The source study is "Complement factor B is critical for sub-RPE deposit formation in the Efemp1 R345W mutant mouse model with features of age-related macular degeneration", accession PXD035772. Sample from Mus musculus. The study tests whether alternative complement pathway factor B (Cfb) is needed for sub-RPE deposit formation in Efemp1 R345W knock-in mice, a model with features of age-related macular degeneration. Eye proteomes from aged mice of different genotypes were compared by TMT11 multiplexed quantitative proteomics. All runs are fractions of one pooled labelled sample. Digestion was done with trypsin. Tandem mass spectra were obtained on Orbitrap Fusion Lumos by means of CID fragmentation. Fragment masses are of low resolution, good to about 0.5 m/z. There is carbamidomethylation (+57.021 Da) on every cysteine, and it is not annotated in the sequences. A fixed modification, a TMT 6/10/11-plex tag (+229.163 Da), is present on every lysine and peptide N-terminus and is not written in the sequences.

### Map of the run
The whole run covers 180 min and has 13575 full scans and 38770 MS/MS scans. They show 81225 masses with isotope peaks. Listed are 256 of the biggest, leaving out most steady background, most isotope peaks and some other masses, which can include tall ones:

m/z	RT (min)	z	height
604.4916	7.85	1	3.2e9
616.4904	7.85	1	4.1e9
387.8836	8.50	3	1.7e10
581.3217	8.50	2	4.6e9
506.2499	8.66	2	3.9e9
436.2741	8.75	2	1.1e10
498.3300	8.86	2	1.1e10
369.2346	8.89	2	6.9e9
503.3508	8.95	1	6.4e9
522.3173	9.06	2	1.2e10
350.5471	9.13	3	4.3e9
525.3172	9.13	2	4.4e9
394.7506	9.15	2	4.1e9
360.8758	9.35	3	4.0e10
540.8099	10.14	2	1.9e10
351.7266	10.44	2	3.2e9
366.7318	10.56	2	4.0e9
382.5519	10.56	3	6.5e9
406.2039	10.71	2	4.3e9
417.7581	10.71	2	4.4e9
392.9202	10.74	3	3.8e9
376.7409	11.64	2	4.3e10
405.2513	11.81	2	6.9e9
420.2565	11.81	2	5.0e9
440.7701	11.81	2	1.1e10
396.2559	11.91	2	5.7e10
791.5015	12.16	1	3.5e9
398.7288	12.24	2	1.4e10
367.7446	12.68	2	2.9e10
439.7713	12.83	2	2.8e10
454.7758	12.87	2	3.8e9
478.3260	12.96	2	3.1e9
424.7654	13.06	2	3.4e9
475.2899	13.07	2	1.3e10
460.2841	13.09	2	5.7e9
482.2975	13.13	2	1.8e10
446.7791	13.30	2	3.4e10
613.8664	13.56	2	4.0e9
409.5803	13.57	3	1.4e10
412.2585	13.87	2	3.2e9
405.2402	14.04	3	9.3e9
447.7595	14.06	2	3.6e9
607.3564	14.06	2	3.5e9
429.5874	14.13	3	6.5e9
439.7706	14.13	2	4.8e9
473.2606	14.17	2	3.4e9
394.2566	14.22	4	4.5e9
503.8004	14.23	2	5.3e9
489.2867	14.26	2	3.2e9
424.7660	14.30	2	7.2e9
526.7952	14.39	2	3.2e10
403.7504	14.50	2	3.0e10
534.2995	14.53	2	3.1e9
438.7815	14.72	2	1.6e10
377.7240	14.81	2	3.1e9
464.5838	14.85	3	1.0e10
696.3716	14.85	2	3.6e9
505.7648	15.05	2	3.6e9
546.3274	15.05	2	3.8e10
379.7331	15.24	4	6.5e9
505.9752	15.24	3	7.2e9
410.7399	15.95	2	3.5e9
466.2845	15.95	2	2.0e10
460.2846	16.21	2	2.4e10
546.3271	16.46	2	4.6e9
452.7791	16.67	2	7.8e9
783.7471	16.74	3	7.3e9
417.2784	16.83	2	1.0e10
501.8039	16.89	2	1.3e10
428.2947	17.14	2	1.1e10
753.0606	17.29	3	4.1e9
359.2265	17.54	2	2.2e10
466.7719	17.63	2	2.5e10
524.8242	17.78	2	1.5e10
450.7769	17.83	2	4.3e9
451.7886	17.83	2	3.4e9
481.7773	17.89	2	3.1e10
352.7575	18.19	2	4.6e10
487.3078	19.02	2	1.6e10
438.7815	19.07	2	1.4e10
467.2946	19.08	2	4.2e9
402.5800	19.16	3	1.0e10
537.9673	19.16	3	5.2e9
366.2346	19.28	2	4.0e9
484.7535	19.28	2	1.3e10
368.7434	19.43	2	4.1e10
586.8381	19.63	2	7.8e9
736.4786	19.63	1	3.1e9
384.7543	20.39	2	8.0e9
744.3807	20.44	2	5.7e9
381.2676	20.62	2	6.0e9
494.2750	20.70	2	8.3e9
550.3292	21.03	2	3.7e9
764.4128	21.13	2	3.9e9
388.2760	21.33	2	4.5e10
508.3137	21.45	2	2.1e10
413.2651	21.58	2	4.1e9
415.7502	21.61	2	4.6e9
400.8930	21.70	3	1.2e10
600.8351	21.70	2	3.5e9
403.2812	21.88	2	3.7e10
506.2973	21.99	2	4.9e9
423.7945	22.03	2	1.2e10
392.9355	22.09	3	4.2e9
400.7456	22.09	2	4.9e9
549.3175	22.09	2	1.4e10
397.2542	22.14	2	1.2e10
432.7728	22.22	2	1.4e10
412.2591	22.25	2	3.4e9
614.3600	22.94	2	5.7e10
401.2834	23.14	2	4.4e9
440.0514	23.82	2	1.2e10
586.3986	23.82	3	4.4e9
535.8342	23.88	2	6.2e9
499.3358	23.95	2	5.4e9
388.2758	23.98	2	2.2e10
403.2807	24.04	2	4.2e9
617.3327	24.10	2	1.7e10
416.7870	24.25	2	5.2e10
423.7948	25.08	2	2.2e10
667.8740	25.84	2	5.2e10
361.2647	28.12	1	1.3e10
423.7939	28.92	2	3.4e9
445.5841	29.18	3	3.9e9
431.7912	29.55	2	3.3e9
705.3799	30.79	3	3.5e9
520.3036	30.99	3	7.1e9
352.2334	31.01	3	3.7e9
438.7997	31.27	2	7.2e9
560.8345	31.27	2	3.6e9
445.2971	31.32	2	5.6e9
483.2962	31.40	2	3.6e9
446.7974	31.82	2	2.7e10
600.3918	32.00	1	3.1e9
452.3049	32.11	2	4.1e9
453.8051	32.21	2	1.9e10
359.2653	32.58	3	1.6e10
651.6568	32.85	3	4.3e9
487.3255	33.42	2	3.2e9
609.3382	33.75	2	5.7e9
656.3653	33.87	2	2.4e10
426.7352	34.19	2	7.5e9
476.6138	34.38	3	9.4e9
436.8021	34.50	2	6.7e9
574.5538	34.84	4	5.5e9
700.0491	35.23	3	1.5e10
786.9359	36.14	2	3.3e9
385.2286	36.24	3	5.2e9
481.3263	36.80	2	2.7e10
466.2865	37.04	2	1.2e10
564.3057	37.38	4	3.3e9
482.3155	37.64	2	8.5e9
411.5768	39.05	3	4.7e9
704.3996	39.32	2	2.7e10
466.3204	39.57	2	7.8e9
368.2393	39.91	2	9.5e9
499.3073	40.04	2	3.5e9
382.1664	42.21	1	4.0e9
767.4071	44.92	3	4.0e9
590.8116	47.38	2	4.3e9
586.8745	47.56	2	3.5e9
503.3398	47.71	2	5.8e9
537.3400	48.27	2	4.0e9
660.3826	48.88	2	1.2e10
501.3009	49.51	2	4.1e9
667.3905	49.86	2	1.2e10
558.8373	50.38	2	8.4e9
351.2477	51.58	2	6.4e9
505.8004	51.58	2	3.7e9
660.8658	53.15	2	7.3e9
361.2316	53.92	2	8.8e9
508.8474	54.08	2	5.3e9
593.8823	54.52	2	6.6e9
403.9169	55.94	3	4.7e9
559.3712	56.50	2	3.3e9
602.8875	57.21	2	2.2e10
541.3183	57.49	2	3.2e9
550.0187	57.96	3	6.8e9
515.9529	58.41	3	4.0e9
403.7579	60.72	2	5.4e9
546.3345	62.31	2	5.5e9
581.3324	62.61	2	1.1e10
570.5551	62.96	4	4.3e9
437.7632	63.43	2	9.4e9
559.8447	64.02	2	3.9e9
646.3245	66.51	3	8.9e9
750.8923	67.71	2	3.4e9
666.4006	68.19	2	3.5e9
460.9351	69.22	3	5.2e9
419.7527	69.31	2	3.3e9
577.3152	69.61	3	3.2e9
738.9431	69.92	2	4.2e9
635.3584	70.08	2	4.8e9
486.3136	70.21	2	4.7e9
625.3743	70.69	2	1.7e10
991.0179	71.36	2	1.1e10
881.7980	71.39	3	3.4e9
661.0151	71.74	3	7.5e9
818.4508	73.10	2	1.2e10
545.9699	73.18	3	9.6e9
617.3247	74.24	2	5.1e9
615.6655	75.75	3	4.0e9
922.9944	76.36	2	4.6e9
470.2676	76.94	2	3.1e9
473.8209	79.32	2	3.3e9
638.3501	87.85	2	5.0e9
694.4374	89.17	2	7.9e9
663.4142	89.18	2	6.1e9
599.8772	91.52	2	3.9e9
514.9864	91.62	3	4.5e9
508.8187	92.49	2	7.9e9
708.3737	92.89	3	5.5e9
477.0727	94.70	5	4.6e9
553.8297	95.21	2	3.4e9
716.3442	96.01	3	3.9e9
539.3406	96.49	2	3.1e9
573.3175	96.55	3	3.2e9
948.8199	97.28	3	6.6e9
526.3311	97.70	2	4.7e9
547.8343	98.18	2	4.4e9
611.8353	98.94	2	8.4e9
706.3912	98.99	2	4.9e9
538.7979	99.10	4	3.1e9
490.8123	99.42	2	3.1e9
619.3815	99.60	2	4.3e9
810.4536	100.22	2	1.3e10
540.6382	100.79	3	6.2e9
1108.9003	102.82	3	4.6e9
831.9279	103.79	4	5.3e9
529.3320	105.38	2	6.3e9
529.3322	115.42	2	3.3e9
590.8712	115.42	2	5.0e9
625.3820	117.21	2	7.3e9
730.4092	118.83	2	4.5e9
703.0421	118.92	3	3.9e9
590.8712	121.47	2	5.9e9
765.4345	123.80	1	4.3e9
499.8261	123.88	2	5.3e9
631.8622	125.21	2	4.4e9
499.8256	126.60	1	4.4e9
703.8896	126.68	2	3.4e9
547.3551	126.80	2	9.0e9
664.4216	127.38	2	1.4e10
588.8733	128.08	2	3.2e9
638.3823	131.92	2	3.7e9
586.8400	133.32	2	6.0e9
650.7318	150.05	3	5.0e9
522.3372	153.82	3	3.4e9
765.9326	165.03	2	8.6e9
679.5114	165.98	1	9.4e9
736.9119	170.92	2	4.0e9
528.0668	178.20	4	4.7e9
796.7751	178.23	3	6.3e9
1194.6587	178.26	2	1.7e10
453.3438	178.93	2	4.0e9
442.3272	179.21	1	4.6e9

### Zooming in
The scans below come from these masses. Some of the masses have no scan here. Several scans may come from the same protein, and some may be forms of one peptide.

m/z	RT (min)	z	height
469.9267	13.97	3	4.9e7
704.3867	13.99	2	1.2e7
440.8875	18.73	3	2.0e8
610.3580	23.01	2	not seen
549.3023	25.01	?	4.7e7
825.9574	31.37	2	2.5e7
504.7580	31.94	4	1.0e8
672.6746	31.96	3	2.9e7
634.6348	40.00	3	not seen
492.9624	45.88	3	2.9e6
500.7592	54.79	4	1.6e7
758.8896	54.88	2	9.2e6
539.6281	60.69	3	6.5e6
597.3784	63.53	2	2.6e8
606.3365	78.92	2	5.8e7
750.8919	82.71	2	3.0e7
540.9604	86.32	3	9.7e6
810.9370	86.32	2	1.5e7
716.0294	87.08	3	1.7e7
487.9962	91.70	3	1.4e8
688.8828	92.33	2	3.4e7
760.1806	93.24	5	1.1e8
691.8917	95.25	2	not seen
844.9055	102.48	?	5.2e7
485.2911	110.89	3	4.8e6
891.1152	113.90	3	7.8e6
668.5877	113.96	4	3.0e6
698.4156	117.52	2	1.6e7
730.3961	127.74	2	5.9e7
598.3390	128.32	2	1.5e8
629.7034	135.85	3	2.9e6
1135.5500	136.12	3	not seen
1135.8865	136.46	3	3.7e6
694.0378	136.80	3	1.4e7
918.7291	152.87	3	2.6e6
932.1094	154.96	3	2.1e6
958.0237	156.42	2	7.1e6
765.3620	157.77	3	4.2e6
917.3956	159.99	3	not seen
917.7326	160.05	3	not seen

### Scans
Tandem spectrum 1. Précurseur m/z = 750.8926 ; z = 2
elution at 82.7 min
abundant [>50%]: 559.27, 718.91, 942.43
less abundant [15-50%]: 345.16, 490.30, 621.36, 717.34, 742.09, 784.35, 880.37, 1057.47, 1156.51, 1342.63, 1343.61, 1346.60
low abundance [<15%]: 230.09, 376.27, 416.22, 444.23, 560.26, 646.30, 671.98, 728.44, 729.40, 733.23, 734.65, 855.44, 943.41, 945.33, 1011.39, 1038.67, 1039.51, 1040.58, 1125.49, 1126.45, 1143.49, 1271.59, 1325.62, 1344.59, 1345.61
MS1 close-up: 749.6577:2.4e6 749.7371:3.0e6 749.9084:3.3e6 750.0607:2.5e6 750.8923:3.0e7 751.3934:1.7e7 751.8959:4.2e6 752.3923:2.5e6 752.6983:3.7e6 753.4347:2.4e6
Peak identities: y1 (376.27), y2 (490.30), y3 (621.36), y4 (784.35), y5 (855.44), y6 (942.43), y7 (1057.47), y8 (1156.51), b1 (345.16), b2 (444.23), b3 (559.27), b4 (646.30), b5 (717.34), b6 (880.37), b7 (1011.39), b8 (1125.49), a2 (416.22), prec-H2O²⁺ (742.09), b3 M+1 (560.26), y6 M+1 (943.41), b8 M+1 (1126.45)
Peptide: DVDSAYMNK
Match confidence: 99%
Source protein: Keratin, type II cytoskeletal 75 (Krt75, Q8BGZ7) (or a close relative)

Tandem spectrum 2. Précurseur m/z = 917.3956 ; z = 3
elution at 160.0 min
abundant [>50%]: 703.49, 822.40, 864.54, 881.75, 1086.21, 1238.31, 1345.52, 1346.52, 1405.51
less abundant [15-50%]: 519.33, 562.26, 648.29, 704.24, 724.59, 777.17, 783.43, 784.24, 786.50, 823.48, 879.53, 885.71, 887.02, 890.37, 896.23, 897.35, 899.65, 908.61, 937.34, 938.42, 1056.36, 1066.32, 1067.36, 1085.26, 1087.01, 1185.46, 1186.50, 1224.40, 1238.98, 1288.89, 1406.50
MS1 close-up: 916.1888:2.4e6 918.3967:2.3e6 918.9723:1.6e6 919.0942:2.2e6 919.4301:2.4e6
Peak identities: y4 (519.33), y5 (648.29), y7 (937.34), y8 (1066.32), y11 (1405.51), y11²⁺ (703.49), y12²⁺ (783.43), b3 (562.26), b5 (822.40), b7 (1056.36), b8 (1185.46), b9 (1345.52), b11²⁺ (786.50), b18²⁺ (1238.31), b19²⁺ (1288.89), y6 or b11-H2O²⁺ (777.17), b5 M+1 (823.48), y8 M+1 (1067.36), b8 M+1 (1186.50), b9 M+1 (1346.52), y11 M+1 (1406.50)
Peptide: FANPYSM(+15.99)ECPELECEEGWTR
Match confidence: 99%
Source protein: Interferon-induced protein with tetratricopeptide repeats 3 (Ifit3, Q64345)

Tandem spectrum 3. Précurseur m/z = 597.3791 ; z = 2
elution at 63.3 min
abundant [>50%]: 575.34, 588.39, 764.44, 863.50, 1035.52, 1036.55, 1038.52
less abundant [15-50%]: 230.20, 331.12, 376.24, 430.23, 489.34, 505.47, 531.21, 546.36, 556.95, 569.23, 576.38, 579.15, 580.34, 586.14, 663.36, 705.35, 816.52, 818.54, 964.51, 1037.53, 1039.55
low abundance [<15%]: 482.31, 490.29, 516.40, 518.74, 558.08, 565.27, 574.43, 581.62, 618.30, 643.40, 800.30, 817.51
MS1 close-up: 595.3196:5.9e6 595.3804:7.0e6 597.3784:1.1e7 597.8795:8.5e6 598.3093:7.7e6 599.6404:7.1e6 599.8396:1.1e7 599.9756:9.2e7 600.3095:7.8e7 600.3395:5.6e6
Peak identities: y1 (376.24), y2 (489.34), y3 (576.38), y4 (663.36), y5 (764.44), y6 (863.50), b1 (331.12), b2 (430.23), b3 (531.21), b4 (618.30), b5 (705.35), b6 (818.54), prec-H2O²⁺ (588.39), y2 M+1 (490.29)
Peptide: TVTSSLK
Match confidence: 99%
Source protein: EH domain-containing protein 2 (Ehd2, Q8BH64)

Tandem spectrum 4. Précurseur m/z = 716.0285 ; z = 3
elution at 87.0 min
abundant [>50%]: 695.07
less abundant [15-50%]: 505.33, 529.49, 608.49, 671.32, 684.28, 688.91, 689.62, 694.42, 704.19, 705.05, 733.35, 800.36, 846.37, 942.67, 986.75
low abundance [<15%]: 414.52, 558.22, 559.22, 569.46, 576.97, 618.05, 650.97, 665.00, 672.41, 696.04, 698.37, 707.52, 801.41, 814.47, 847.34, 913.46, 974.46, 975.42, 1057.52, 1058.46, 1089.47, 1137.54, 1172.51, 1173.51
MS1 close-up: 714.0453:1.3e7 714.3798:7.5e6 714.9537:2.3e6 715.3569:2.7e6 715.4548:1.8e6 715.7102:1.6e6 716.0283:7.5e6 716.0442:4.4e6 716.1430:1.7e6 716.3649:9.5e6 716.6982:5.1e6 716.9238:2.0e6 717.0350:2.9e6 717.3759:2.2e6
Peak identities: y4 (558.22), y5 (671.32), y6 (800.36), y7 (913.46), y9 (1057.52), y9²⁺ (529.49), y10 (1172.51), y11²⁺ (650.97), y12²⁺ (707.52), b4 (559.22), b6 (733.35), b7 (846.37), b8 (974.46), b9 (1089.47), b17²⁺ (986.75), b11-H2O²⁺ (608.49), b12-H2O²⁺ (665.00), y6 M+1 (801.41), b7 M+1 (847.34), y10 M+1 (1173.51)
Peptide: SQGGSSLQDGSLELM(+15.99)VHR
Match confidence: 99%
Source protein: Lysosomal alpha-mannosidase (Man2b1, O09159)

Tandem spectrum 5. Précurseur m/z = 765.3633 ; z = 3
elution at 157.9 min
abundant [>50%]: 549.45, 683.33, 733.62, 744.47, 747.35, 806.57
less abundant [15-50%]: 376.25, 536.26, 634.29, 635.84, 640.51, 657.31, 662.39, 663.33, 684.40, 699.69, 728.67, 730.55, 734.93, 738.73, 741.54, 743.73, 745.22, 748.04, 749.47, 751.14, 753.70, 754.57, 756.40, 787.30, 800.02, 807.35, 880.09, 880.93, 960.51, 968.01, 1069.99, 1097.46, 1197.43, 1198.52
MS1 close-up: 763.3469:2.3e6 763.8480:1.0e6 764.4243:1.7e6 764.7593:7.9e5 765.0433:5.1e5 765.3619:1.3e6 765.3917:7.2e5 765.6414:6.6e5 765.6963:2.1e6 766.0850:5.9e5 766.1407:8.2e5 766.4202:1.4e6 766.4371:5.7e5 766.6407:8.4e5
Peak identities: y1 (376.25), y2 (536.26), y3 (683.33), y7 (1097.46), y7²⁺ (549.45), y9²⁺ (657.31), b9 (1197.43), b13²⁺ (806.57), b14²⁺ (880.09), y3 M+1 (684.40), b9 M+1 (1198.52)
Peptide: EVFSSSDTDPDMAFCK
Match confidence: 90%
Source protein: Multifunctional procollagen lysine hydroxylase and glycosyltransferase LH3 (Plod3, Q9R0E1)

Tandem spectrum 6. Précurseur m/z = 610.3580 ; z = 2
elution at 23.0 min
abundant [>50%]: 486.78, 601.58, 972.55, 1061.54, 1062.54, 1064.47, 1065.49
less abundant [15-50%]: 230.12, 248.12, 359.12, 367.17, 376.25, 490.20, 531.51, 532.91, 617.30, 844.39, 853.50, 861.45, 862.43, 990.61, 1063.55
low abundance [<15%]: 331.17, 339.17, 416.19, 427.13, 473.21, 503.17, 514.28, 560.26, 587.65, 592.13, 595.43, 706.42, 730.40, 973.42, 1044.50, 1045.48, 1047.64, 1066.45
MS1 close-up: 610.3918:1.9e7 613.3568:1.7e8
Peak identities: y1 (376.25), y2 (490.20), y6 (861.45), b2 (416.19), b3 (503.17), b4 (617.30), b5 (730.40), b6 (844.39), y2-NH3 (473.21), a1 (331.17), prec-H2O²⁺ (601.58)
Peptide: EGSNINK
Match confidence: 99%
Source protein: Kinesin family member 13B (Kif13b, A0A286YCV9)

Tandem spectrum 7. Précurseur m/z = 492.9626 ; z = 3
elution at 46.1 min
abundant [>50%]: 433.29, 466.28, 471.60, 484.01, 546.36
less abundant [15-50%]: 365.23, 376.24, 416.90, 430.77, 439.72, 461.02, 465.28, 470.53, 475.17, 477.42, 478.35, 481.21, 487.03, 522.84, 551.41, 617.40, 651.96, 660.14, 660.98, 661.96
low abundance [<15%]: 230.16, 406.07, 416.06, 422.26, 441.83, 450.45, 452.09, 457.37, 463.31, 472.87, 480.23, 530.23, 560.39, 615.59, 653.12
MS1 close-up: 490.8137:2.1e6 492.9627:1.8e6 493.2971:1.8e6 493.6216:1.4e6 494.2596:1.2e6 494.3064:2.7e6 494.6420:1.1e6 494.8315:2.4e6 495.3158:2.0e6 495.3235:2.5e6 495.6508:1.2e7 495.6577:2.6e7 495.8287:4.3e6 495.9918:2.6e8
Peak identities: y1 (376.24), y2 (433.29), y3 (546.36), y4 (617.40), y7²⁺ (475.17), b5²⁺ (365.23), b6²⁺ (430.77), b7²⁺ (466.28), b8²⁺ (522.84), b9²⁺ (551.41), b2 or b7-H2O²⁺ (457.37), prec-H2O³⁺ (487.03)
Peptide: RAASNMALGK
Match confidence: 99%
Source protein: Serine/threonine-protein phosphatase 5 (Ppp5c, Q60676)

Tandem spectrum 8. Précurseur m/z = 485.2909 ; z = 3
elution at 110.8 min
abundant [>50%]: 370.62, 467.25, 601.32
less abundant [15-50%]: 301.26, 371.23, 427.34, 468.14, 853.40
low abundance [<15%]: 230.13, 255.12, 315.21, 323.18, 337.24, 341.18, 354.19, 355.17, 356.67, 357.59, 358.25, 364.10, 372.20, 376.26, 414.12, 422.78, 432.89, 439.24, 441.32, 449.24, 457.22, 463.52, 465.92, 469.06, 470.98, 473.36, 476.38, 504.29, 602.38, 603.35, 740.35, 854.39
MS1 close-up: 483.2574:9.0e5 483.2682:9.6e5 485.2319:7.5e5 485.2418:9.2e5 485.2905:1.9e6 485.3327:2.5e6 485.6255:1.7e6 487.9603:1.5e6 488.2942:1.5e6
Peak identities: y1 (376.26), y2 (504.29), y3 (601.32), y3²⁺ (301.26), b4 (740.35), b4²⁺ (370.62), b5 (853.40), b5²⁺ (427.34), y3 M+1 (602.38), b5 M+1 (854.39)
Peptide: MELHIPQK
Match confidence: 95%
Source protein: Serine/threonine-protein kinase 35 (Stk35, Q80ZW0)

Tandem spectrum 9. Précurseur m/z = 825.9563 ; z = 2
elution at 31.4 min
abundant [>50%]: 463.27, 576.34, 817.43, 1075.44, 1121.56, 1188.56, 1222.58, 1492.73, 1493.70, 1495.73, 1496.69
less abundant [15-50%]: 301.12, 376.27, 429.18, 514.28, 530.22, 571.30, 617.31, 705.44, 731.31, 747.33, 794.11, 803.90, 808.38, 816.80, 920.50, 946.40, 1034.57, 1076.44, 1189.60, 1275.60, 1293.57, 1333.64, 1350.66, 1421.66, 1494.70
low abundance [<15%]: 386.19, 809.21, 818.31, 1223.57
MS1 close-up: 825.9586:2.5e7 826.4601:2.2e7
Peak identities: y1 (376.27), y2 (463.27), y3 (576.34), y4 (705.44), y6 (920.50), y7 (1034.57), y8 (1121.56), y9 (1222.58), y10 (1350.66), b1 (301.12), b2 (429.18), b3 (530.22), b4 (617.31), b5 (731.31), b7 (946.40), b8 (1075.44), b9 (1188.56), b10 (1275.60), y10-NH3 (1333.64), prec-H2O²⁺ (816.80), b8 M+1 (1076.44), b9 M+1 (1189.60), y9 M+1 (1223.57)
Peptide: AQTSNSQEISK
Match confidence: 99%
Source protein: Sp110 nuclear body protein (Sp110, Q8BVK9)

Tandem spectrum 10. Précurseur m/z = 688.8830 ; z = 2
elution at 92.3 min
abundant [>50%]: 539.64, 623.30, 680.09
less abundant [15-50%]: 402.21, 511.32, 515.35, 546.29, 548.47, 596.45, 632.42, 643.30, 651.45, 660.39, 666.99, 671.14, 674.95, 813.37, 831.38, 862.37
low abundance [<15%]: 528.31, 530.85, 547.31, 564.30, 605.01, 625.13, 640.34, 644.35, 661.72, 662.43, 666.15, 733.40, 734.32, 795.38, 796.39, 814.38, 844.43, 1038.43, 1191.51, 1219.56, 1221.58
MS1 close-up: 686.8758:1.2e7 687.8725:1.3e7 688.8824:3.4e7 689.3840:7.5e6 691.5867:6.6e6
Peak identities: y6 (632.42), y7 (733.40), y8 (862.37), b3 (515.35), b6 (844.43), prec-H2O²⁺ (680.09)
Peptide: GLDETVSIASR
Match confidence: 90%
Source protein: Msx2-interacting protein (Spen, Q62504)

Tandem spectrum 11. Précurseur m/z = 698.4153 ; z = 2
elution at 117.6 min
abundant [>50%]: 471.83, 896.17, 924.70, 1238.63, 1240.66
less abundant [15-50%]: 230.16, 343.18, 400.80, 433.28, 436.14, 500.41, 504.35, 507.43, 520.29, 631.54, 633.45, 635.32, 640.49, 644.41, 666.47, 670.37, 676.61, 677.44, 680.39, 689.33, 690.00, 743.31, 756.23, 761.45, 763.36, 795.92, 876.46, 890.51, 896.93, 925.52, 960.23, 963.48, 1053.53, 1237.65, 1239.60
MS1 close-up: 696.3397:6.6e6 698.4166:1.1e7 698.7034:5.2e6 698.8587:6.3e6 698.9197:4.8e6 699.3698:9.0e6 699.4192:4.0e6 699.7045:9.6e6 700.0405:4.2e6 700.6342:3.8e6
Peak identities: y2 (433.28), y3 (520.29), y4 (633.45), y5 (761.45), y6 (890.51), y7 (1053.53), b1 (343.18), b3 (635.32), b4 (763.36), b5 (876.46), b6 (963.48), prec-H2O²⁺ (689.33)
Peptide: LYEQLSGK
Match confidence: 99%
Source protein: Phosphatidylethanolamine-binding protein 1 (Pebp1, P70296)

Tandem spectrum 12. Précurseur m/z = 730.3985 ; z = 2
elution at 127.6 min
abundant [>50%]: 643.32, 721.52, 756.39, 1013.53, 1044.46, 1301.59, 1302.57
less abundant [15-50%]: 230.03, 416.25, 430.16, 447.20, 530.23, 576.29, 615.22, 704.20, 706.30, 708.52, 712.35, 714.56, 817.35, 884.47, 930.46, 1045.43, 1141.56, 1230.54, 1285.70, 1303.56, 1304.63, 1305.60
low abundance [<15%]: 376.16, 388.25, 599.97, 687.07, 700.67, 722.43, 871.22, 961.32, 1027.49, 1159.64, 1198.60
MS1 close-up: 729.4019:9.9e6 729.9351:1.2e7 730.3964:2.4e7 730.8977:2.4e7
Peak identities: y4 (447.20), y5 (576.29), y6 (704.20), y7 (817.35), y8 (930.46), y9 (1044.46), b1 (416.25), b2 (530.23), b3 (643.32), b4 (756.39), b5 (884.47), b6 (1013.53), b7 (1141.56), b8 (1198.60), b9 (1285.70), y4-NH3 (430.16), y9-NH3 (1027.49), a1 (388.25), a3 (615.22), prec-H2O²⁺ (721.52), y9 M+1 (1045.43)
Peptide: WNLLQEQGSR
Match confidence: 99%
Source protein: Keratin, type II cytoskeletal 75 (Krt75, Q8BGZ7) (or a close relative)

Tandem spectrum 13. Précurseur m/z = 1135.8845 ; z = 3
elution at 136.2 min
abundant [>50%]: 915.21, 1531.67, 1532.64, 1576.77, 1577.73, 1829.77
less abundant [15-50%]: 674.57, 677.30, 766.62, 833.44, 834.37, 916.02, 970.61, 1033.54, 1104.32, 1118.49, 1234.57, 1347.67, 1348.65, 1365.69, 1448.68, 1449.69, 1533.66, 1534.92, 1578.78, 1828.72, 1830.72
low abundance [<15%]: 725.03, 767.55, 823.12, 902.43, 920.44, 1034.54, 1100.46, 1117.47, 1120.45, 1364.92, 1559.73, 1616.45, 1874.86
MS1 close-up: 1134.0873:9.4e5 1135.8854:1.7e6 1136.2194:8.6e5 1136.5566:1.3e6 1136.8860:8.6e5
Peak identities: y8 (1117.47), y12 (1531.67), y12²⁺ (766.62), y15 (1828.72), y15²⁺ (915.21), y24²⁺ (1364.92), y28²⁺ (1559.73), b5 (677.30), b7 (833.44), b8 (920.44), b9 (1033.54), b10 (1120.45), b11 (1234.57), b12 (1347.67), b12²⁺ (674.57), b13 (1448.68), b14 (1576.77), y8-NH3 (1100.46), b8-H2O (902.43), y13²⁺ or y21-H2O³⁺ (823.12), b7 M+1 (834.37), b9 M+1 (1034.54), b12 M+1 (1348.65), b13 M+1 (1449.69), b14 M+1 (1577.73)
Peptide: GTSSDGVSLSNLTQPSLPTTDQQQEEHYR with an M+1 precursor
Match confidence: 80%
Competing matches: something unlisted - 20%
Source protein: Regulation of nuclear pre-mRNA domain-containing protein 2 (Rprd2, Q6NXI6), if the peptide is right

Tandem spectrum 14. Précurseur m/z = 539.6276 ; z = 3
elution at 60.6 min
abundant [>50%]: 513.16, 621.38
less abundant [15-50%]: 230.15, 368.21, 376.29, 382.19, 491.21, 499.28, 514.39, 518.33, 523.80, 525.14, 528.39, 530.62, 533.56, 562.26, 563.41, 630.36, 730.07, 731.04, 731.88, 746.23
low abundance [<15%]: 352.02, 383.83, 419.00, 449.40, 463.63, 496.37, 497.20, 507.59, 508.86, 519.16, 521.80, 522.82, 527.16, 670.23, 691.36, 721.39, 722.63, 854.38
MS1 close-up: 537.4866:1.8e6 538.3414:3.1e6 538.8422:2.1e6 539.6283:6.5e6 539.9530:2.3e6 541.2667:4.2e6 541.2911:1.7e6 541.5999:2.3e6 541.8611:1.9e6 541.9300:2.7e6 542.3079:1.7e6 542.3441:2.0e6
Peak identities: y1 (376.29), y2 (491.21), y3 (562.26), y4 (691.36), y5 (854.38), b4²⁺ (382.19), b5²⁺ (463.63), b6²⁺ (528.39), b8²⁺ (621.38)
Peptide: RTFEYEADK
Match confidence: 99%
Source protein: DENN domain-containing protein 2B (Dennd2b, Q924W7)

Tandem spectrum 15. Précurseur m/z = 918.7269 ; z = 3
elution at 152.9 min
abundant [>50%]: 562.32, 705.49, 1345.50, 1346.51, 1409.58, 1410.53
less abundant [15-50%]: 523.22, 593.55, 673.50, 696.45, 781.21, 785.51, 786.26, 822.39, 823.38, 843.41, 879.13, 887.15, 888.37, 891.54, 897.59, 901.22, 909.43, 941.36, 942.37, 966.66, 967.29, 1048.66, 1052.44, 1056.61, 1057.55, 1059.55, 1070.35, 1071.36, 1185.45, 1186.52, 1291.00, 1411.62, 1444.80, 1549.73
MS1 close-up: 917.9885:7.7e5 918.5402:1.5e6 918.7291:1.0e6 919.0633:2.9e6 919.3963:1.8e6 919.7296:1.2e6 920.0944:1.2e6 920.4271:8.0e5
Relative to scan 2, the neutral mass is about 3.99 Da heavier. Recurring here: scan 2's b3, b5, b7, b8 and b9. Moved by the same mass, divided by the ion's charge: scan 2's b19²⁺ to 1291.00, y4 to 523.22, y7 to 941.36, y8 to 1070.35, y11 to 1409.58.
Peak identities: y4 (523.22), y6 (781.21), y7 (941.36), y8 (1070.35), y11 (1409.58), y11²⁺ (705.49), y12²⁺ (785.51), y15²⁺ (966.66), y16²⁺ (1048.66), b3 (562.32), b5 (822.39), b6 (909.43), b7 (1056.61), b8 (1185.45), b9 (1345.50), b19²⁺ (1291.00), y11-H2O²⁺ (696.45), b15²⁺ or y8-H2O (1052.44), b5 M+1 (823.38), y7 M+1 (942.37), y8 M+1 (1071.36), b8 M+1 (1186.52), b9 M+1 (1346.51), y11 M+1 (1410.53)
Peptide: FANPYSM(+15.99)ECPELECEEGW(+3.99)TR
Match confidence: 85%
Competing matches: something unlisted - 15%
Source protein: Interferon-induced protein with tetratricopeptide repeats 3 (Ifit3, Q64345)

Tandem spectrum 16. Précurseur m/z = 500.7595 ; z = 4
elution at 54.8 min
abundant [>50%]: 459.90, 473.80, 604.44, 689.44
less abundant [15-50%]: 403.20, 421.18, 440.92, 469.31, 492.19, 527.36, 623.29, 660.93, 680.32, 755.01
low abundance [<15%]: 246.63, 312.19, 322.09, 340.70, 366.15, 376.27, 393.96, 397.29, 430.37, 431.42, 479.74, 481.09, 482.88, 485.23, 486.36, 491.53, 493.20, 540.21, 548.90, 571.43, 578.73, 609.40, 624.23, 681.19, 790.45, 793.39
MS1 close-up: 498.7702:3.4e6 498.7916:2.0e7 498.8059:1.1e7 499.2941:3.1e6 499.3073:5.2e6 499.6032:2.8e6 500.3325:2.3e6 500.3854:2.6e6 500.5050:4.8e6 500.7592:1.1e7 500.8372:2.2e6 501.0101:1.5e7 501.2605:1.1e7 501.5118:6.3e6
Peak identities: y2 (322.09), y3 (421.18), y4 (492.19), y4²⁺ (246.63), y5 (623.29), y5²⁺ (312.19), y6 (680.32), y6²⁺ (340.70), y7 (793.39), y7²⁺ (397.29), b7²⁺ (540.21), b8²⁺ (604.44), b9²⁺ (660.93), b9³⁺ (440.92), b10²⁺ (689.44), b10³⁺ (459.90), b11²⁺ (755.01), b12²⁺ (790.45), b12³⁺ (527.36), y3-H2O or b8³⁺ (403.20), y4 M+1 (493.20), y5 M+1 (624.23), y6 M+1 (681.19)
Peptide: LYHHNNAQLGMAVM(+15.99)R
Match confidence: 99%
Source protein: Histone-lysine N-methyltransferase Smyd1 (Smyd1, P97443)

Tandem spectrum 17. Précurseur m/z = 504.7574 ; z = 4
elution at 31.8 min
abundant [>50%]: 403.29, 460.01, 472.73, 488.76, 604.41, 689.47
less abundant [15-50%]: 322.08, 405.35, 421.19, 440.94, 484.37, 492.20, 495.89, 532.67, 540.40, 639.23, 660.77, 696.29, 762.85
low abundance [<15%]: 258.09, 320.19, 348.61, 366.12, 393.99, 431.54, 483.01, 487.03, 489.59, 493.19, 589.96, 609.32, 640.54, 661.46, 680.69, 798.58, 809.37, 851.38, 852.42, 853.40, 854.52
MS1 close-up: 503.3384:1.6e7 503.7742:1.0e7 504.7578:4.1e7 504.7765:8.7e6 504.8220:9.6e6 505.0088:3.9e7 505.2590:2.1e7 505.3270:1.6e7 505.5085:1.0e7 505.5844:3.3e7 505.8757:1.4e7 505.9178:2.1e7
Against scan 16, the neutral mass is about 15.99 Da heavier. Shared peaks include that scan's b8²⁺, b9²⁺, b9³⁺, b10²⁺, b10³⁺, y2, y3 and y4. Shifted by that mass, divided by the ion's charge: that scan's b11²⁺ to 762.85, b12²⁺ to 798.58, b12³⁺ to 532.67, y5 to 639.23, y5²⁺ to 320.19.
Peak identities: y2 (322.08), y3 (421.19), y4 (492.20), y5 (639.23), y5²⁺ (320.19), y6 (696.29), y6²⁺ (348.61), y7 (809.37), y7²⁺ (405.35), b7²⁺ (540.40), b8²⁺ (604.41), b9²⁺ (660.77), b9³⁺ (440.94), b10²⁺ (689.47), b10³⁺ (460.01), b11²⁺ (762.85), b12²⁺ (798.58), b12³⁺ (532.67), b8³⁺ or y3-H2O (403.29), y4 M+1 (493.19)
Peptide: LYHHNNAQLGM(+15.99)AVM(+15.99)R
Match confidence: 99%
Source protein: Histone-lysine N-methyltransferase Smyd1 (Smyd1, P97443)

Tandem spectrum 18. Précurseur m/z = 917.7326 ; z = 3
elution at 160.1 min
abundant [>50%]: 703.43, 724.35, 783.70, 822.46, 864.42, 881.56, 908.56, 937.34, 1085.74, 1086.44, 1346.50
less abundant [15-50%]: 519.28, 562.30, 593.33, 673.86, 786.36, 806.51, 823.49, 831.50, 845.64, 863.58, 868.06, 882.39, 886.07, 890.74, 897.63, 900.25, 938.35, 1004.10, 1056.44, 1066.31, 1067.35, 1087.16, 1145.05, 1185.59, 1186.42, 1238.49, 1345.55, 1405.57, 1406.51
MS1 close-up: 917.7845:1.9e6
Peak identities: y4 (519.28), y7 (937.34), y8 (1066.31), y11 (1405.57), y11²⁺ (703.43), y12²⁺ (783.70), b3 (562.30), b5 (822.46), b7 (1056.44), b8 (1185.59), b8²⁺ (593.33), b9 (1345.55), b11²⁺ (786.36), b17²⁺ (1145.05), b18²⁺ (1238.49), b5 M+1 (823.49), y7 M+1 (938.35), y8 M+1 (1067.35), b8 M+1 (1186.42), y11 M+1 (1406.51)
Peptide: FANPYSM(+15.99)ECPELECEEGWTR with an M+1 precursor
Match confidence: 70%
Competing matches: FANP(+15.99)YSMECPELECEEGWTR with an M+1 precursor - 20%
The site of the modification is ambiguous.
Source protein: Interferon-induced protein with tetratricopeptide repeats 3 (Ifit3, Q64345)

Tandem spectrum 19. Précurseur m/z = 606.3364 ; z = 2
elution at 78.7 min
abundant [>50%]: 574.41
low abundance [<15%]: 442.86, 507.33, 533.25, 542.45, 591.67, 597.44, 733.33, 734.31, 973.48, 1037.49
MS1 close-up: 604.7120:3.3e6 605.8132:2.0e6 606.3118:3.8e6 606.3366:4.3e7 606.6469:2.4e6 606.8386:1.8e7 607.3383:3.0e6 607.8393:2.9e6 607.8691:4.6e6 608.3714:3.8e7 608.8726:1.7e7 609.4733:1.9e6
Peak identities: none made
Peptide: M(+15.99)TAFIVER
Match confidence: 90%
Source protein: Complex I assembly factor ACAD9, mitochondrial (Acad9, Q8JZN5)

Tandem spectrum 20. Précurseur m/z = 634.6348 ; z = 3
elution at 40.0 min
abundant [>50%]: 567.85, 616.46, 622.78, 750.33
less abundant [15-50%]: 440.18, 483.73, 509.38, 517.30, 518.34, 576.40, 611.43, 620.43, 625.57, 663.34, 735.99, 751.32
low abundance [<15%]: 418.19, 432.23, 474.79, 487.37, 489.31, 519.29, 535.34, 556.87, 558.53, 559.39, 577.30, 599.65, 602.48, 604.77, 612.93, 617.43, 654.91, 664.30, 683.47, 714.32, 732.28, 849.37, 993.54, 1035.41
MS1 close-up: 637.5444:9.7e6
Peak identities: y4 (432.23), y5 (519.29), y6 (576.40), y7 (663.34), y8 (750.33), y9 (849.37), b2 (487.37), b6²⁺ (483.73), b9²⁺ (620.43), b12²⁺ (735.99), b7-H2O (1035.41), b8-H2O²⁺ (567.85), b9-H2O²⁺ (611.43), b10-H2O²⁺ (654.91), b11-H2O²⁺ (683.47), y6 M+1 (577.30), y7 M+1 (664.30), y8 M+1 (751.32)
Peptide: EQMM(+15.99)NSSVSSGSGSLR
Match confidence: 45%
Competing matches: EQM(+15.99)MNSSVSSGSGSLR - 45%
The site of the modification is ambiguous.
Source protein: Disks large homolog 1 (Dlg1, Q811D0)

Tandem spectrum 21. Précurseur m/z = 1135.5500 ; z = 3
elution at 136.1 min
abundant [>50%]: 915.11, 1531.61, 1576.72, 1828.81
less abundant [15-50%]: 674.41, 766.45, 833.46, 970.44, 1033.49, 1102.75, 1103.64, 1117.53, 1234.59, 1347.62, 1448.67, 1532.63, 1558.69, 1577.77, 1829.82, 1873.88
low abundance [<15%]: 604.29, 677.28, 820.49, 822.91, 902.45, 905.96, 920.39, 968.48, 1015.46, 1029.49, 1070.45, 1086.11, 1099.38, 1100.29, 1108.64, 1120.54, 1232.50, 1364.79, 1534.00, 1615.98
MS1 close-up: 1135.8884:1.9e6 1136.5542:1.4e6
Peak identities: y4 (604.29), y8 (1117.53), y9 (1232.50), y12 (1531.61), y12²⁺ (766.45), y13²⁺ (822.91), y15 (1828.81), y15²⁺ (915.11), y17²⁺ (1029.49), y18²⁺ (1086.11), y24²⁺ (1364.79), b5 (677.28), b7 (833.46), b8 (920.39), b9 (1033.49), b10 (1120.54), b11 (1234.59), b12 (1347.62), b12²⁺ (674.41), b13 (1448.67), b14 (1576.72), b17 (1873.88), b27²⁺ (1534.00), b28²⁺ (1615.98), y8-H2O (1099.38), y15-H2O²⁺ (905.96), b8-H2O (902.45), b9-H2O (1015.46), b14-H2O (1558.69), y16-NH3²⁺ or y16-H2O²⁺ (970.44), y8-H2O M+1 (1100.29), y12 M+1 (1532.63), b14 M+1 (1577.77), y15 M+1 (1829.82)
Peptide: GTSSDGVSLSNLTQPSLPTTDQQQEEHYR
Match confidence: 99%
Source protein: Regulation of nuclear pre-mRNA domain-containing protein 2 (Rprd2, Q6NXI6)

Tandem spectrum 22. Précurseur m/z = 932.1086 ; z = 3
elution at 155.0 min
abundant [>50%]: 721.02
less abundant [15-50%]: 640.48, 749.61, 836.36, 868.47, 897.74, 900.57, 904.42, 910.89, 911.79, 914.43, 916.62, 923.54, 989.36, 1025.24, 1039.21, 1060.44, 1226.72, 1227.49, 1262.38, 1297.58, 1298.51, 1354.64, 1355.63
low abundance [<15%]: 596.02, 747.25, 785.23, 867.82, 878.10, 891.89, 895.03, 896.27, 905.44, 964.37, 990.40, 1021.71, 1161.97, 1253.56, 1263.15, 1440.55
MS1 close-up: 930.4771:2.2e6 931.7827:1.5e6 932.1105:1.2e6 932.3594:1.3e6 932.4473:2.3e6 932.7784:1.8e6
Peak identities: y7 (747.25), y11 (989.36), y12 (1060.44), y16 (1440.55), y16²⁺ (721.02), y17²⁺ (749.61), y18²⁺ (785.23), b5 (836.36), b10 (1297.58), b11 (1354.64), b15²⁺ (867.82), b23²⁺ (1161.97), b24²⁺ (1226.72), y21²⁺ or y10-H2O (914.43), y11 M+1 (990.40), b11 M+1 (1355.63)
Peptide: SMFLQMGTTAGPPGEAGGGAGM(+15.99)AEAPR
Match confidence: 90%
Source protein: Neurabin-2 (Ppp1r9b, Q6R891)

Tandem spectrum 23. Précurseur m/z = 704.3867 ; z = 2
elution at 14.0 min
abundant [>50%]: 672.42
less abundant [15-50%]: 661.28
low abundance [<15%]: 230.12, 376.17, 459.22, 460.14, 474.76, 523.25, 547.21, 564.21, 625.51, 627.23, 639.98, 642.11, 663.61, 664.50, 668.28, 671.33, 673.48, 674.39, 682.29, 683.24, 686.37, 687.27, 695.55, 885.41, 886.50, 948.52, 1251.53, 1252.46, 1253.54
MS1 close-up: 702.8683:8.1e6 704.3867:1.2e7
Peak identities: y2 (523.25), b6 (885.41), prec-H2O²⁺ (695.55), b6 M+1 (886.50)
Peptide: TEGRPDM(+15.99)K
Match confidence: 90%
Source protein: Apolipoprotein M (Apom, Q9Z1R3)

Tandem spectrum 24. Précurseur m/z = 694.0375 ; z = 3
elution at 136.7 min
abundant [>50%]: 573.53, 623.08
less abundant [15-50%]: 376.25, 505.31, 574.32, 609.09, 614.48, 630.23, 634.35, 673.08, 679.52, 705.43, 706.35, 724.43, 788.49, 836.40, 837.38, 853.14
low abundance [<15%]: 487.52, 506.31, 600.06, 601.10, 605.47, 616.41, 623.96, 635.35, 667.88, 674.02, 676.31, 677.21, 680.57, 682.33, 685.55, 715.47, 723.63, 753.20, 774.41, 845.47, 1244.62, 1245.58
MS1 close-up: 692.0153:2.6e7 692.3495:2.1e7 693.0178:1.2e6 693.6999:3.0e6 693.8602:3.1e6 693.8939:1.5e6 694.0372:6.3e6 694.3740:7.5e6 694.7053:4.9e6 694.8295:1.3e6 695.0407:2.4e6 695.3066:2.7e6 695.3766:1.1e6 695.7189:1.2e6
Peak identities: y1 (376.25), y2 (505.31), y3 (634.35), y4 (705.43), y5 (836.40), b6 (774.41), b7 (845.47), b10²⁺ (573.53), b11 (1244.62), b11²⁺ (623.08), b14²⁺ (788.49), b15²⁺ (853.14), y3-H2O (616.41), b12-H2O²⁺ (679.52), y2 M+1 (506.31), y3 M+1 (635.35), y4 M+1 (706.35), y5 M+1 (837.38)
Peptide: SSAVSLAENGVMAEEK
Match confidence: 99%
Source protein: Constitutive coactivator of PPAR-gamma-like protein 1 (FAM120A, Q6A0A9)

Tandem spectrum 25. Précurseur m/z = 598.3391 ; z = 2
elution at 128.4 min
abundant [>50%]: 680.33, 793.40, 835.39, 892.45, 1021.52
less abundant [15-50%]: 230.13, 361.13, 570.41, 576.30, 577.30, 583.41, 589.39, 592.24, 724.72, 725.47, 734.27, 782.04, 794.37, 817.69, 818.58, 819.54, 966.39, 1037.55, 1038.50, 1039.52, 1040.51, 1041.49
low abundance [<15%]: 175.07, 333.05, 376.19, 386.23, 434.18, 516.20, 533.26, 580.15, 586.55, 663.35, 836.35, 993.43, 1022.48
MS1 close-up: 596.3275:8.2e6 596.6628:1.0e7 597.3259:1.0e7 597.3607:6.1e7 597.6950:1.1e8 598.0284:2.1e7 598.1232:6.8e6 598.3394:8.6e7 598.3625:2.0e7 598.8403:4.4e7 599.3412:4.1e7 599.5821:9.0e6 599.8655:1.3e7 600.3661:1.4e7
Peak identities: y1 (175.07), y4 (516.20), y5 (663.35), y6 (734.27), y7 (835.39), b1 (361.13), b3 (533.26), b4 (680.33), b5 (793.40), b6 (892.45), b7 (1021.52), y3-NH3 (386.23), a1 (333.05), a2 (434.18), prec-H2O²⁺ (589.39), b5 M+1 (794.37), y7 M+1 (836.35), b7 M+1 (1022.48)
Peptide: MTAFIVER
Match confidence: 99%
Source protein: Complex I assembly factor ACAD9, mitochondrial (Acad9, Q8JZN5)

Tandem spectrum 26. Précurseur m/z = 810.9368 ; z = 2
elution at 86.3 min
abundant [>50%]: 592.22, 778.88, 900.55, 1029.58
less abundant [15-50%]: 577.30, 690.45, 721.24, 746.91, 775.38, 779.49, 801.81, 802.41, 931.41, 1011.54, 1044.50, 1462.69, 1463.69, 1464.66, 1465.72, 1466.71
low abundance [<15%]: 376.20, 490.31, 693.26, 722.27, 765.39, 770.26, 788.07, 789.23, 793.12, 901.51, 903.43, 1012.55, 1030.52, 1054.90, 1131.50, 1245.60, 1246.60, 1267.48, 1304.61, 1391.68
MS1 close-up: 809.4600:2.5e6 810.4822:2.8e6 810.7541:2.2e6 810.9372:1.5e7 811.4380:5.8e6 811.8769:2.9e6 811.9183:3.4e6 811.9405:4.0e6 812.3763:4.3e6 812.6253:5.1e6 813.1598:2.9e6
Peak identities: y1 (376.20), y2 (490.31), y3 (577.30), y4 (690.45), y6 (900.55), y7 (1029.58), y9 (1304.61), b3 (592.22), b4 (721.24), b6 (931.41), b7 (1044.50), b8 (1131.50), b9 (1245.60), y7-H2O (1011.54), a4 (693.26), a6 (903.43), prec-H2O²⁺ (801.81), b4 M+1 (722.27), y6 M+1 (901.51), y7 M+1 (1030.52), b9 M+1 (1246.60)
Peptide: SCDEPILSNK
Match confidence: 99%
Source protein: Phosphatidylethanolamine-binding protein 1 (Pebp1, P70296)

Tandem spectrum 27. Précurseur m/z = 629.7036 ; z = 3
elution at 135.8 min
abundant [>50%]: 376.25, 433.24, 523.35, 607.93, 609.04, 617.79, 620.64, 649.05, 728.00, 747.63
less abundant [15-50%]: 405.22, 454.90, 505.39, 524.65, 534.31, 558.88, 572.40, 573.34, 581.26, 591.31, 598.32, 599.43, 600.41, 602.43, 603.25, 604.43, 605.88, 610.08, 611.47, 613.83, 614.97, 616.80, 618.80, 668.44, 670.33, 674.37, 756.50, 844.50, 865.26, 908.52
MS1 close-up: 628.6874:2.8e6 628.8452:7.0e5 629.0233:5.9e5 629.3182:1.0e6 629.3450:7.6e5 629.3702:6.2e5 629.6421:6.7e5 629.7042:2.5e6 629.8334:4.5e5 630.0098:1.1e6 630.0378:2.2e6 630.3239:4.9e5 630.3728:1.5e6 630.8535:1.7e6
Peak identities: y1 (376.25), y2 (433.24), y3 (534.31), y4 (591.31), b7 (908.52), b7²⁺ (454.90), b8²⁺ (505.39), b10²⁺ (598.32), b11²⁺ (649.05), b13²⁺ (728.00), b14²⁺ (756.50), b14-H2O²⁺ (747.63)
Peptide: APLNIAVTGETGTGK
Match confidence: 90%
Source protein: RIKEN cDNA 9930111J21 gene 1 (9930111J21Rik1, Q5SVP0)

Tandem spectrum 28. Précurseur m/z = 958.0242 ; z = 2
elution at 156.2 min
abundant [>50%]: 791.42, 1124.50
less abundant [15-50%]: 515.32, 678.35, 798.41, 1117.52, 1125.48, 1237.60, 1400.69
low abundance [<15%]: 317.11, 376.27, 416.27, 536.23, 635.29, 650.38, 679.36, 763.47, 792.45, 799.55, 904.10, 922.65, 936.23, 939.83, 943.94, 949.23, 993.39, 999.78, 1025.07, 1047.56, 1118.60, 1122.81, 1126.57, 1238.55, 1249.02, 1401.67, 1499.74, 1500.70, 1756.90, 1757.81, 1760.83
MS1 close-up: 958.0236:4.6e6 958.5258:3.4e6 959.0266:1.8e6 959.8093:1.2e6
Peak identities: y1 (376.27), y2 (536.23), y3 (635.29), y4 (798.41), y7 (1124.50), y8 (1237.60), y9 (1400.69), y10 (1499.74), b1 (317.11), b2 (416.27), b3 (515.32), b4 (678.35), b5 (791.42), b8 (1117.52), a4 (650.38), a5 (763.47), prec-H2O²⁺ (949.23), b4 M+1 (679.36), b5 M+1 (792.45), y4 M+1 (799.55), b8 M+1 (1118.60), y7 M+1 (1125.48), y8 M+1 (1238.55), y9 M+1 (1401.67), y10 M+1 (1500.70)
Peptide: SVVYLPNDYVCK
Match confidence: 99%
Source protein: Cyclic nucleotide-gated channel beta-1 (Cngb1, E1AZ71)

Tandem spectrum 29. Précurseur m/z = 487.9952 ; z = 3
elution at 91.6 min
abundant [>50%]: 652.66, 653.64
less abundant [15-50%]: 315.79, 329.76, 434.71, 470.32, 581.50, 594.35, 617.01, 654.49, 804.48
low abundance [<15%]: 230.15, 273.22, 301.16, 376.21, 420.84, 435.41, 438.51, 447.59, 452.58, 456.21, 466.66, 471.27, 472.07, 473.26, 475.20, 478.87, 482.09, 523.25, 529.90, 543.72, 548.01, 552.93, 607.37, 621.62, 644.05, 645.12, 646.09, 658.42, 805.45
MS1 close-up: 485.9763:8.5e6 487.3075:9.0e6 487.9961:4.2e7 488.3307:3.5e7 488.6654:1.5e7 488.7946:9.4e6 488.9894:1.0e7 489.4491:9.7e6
Peak identities: y1 (376.21), y2 (523.25), y3 (594.35), y5 (804.48), y6²⁺ (581.50), b1 (301.16), b2 (658.42), b2²⁺ (329.76), b4²⁺ (434.71), b5²⁺ (470.32), b6²⁺ (543.72), a1 (273.22), y5 M+1 (805.45)
Peptide: AKPIAFK
Match confidence: 98%
Source protein: Interferon gamma inducible protein 47 (Ifi47, Q99M59)

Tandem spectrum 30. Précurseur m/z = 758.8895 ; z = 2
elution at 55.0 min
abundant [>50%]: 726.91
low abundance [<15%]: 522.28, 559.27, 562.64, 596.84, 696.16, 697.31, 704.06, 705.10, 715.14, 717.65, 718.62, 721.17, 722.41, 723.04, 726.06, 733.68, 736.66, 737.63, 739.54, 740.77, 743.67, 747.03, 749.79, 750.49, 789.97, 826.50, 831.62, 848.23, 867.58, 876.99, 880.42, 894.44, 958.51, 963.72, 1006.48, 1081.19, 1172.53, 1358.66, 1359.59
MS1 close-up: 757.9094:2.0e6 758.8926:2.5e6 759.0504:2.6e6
Against scan 1, this peptide measures about 15.99 Da heavier. The peaks in common include that scan's b3 and b6. Shifted by that mass: scan 1's y6 to 958.51.
Peak identities: y6 (958.51), b3 (559.27), b6 (880.42)
Peptide: DVDSAYM(+15.99)NK
Match confidence: 90%
Source protein: Keratin, type II cytoskeletal 75 (Krt75, Q8BGZ7) (or a close relative)

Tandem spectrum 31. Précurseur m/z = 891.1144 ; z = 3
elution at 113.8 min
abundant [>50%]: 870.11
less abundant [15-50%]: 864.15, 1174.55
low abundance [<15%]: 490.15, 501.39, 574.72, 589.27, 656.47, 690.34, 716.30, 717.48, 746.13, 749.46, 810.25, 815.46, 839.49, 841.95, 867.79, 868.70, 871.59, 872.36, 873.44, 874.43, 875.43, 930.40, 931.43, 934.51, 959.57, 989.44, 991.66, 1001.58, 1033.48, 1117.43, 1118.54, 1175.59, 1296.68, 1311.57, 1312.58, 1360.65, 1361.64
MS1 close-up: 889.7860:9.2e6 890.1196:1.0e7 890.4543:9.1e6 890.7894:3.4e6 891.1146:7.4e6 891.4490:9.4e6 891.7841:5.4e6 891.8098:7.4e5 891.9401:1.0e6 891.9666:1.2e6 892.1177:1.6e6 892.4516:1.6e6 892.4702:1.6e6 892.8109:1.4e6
Peak identities: y5 (490.15), y6 (589.27), y7 (690.34), y9 (874.43), y10 (989.44), y11 (1117.43), y12 (1174.55), y13 (1311.57), y13²⁺ (656.47), y17²⁺ (871.59), b6 (716.30), b7 (815.46), b8 (930.40), b9 (1001.58), b12 (1360.65), b13²⁺ (749.46), b15²⁺ (841.95), b18²⁺ (991.66), y9 M+1 (875.43), b8 M+1 (931.43), y11 M+1 (1118.54), y12 M+1 (1175.59), y13 M+1 (1312.58), b12 M+1 (1361.64)
Peptide: GTAEGAVDAM(+15.99)LVHGQDAITVSNGGR
Match confidence: 99%
Source protein: ER membrane protein complex subunit 1 (Emc1, Q8C7X2)

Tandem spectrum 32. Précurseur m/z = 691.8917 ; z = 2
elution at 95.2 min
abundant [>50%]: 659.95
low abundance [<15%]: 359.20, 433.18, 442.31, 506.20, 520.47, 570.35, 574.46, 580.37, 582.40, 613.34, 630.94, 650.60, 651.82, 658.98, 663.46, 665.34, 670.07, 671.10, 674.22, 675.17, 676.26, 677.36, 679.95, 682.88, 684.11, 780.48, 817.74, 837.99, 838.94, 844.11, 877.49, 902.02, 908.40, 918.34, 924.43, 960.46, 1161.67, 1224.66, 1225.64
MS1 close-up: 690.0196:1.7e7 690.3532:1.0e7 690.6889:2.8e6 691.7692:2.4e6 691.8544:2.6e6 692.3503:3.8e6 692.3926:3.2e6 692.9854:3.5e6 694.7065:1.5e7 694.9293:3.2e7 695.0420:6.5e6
Peak identities: y3 (580.37), y6 (877.49), a4 (676.26), prec-H2O²⁺ (682.88)
Peptide: EM(+15.99)PTVFGK
Match confidence: 90%
Source protein: EH domain-containing protein 2 (Ehd2, Q8BH64)

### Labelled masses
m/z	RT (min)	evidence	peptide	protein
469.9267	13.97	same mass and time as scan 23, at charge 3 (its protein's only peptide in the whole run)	TEGRPDM(+15.99)K	Apom (rests on one peptide)
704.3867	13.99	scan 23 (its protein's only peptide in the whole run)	TEGRPDM(+15.99)K	Apom (rests on one peptide)
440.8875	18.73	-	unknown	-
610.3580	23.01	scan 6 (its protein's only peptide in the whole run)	EGSNINK	Kif13b (rests on one peptide)
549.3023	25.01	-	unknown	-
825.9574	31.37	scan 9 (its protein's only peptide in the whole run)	AQTSNSQEISK	Sp110 (rests on one peptide)
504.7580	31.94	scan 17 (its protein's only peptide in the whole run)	LYHHNNAQLGM(+15.99)AVM(+15.99)R	Smyd1 (rests on one peptide)
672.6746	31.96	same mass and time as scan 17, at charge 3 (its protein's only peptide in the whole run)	LYHHNNAQLGM(+15.99)AVM(+15.99)R	Smyd1 (rests on one peptide)
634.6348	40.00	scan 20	EQMM(+15.99)NSSVSSGSGSLR (site uncertain)	Dlg1
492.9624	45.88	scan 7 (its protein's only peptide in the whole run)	RAASNMALGK	Ppp5c (rests on one peptide)
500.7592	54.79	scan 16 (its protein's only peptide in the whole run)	LYHHNNAQLGMAVM(+15.99)R	Smyd1 (rests on one peptide)
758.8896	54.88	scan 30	DVDSAYM(+15.99)NK	Krt75 (or a close relative)
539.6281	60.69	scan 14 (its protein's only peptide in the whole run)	RTFEYEADK	Dennd2b (rests on one peptide)
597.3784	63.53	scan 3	TVTSSLK	Ehd2
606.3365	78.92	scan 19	M(+15.99)TAFIVER	Acad9
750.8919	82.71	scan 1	DVDSAYMNK	Krt75 (or a close relative)
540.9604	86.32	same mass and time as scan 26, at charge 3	SCDEPILSNK	Pebp1
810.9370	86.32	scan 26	SCDEPILSNK	Pebp1
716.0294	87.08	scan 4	SQGGSSLQDGSLELM(+15.99)VHR	Man2b1
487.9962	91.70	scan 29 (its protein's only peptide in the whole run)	AKPIAFK	Ifi47 (rests on one peptide)
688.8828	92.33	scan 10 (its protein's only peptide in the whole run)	GLDETVSIASR	Spen (rests on one peptide)
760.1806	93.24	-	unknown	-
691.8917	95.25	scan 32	EM(+15.99)PTVFGK	Ehd2
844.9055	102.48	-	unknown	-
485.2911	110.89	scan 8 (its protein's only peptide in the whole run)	MELHIPQK	Stk35 (rests on one peptide)
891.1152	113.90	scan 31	GTAEGAVDAM(+15.99)LVHGQDAITVSNGGR	Emc1
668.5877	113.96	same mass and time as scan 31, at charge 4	GTAEGAVDAM(+15.99)LVHGQDAITVSNGGR	Emc1
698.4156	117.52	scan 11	LYEQLSGK	Pebp1
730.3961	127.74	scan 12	WNLLQEQGSR	Krt75 (or a close relative)
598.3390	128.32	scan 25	MTAFIVER	Acad9
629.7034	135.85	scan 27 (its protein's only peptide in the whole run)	APLNIAVTGETGTGK	RIKEN cDNA 9930111J21 gene 1 (Q5SVP0) (rests on one peptide)
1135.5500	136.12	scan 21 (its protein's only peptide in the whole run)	GTSSDGVSLSNLTQPSLPTTDQQQEEHYR	Rprd2 (rests on one peptide)
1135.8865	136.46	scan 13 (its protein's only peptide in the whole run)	GTSSDGVSLSNLTQPSLPTTDQQQEEHYR with an M+1 precursor (uncertain)	Rprd2, if the peptide is right (rests on one peptide)
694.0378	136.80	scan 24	SSAVSLAENGVMAEEK	FAM120A
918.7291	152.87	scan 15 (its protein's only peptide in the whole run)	FANPYSM(+15.99)ECPELECEEGW(+3.99)TR	Ifit3 (rests on one peptide)
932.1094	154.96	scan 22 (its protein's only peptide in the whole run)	SMFLQMGTTAGPPGEAGGGAGM(+15.99)AEAPR	Ppp1r9b (rests on one peptide)
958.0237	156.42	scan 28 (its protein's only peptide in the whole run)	SVVYLPNDYVCK	Cngb1 (rests on one peptide)
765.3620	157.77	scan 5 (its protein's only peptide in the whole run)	EVFSSSDTDPDMAFCK	Plod3 (rests on one peptide)
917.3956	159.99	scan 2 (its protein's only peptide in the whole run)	FANPYSM(+15.99)ECPELECEEGWTR	Ifit3 (rests on one peptide)
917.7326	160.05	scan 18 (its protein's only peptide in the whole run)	FANPYSM(+15.99)ECPELECEEGWTR with an M+1 precursor (site uncertain)	Ifit3 (rests on one peptide)

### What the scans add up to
- Scans 1, 12 and 30: 2 peptides of Keratin, type II cytoskeletal 75 (Krt75, Q8BGZ7). These scans cover residues 182-191 and 260-268 of its 551 residues.
- Scans 3 and 32: 2 peptides of EH domain-containing protein 2 (Ehd2, Q8BH64). These scans cover residues 20-26 and 317-324 of its 543 residues.
- Scans 11 and 26: 2 peptides of Phosphatidylethanolamine-binding protein 1 (Pebp1, P70296). These scans cover residues 132-141 and 180-187 of its 187 residues.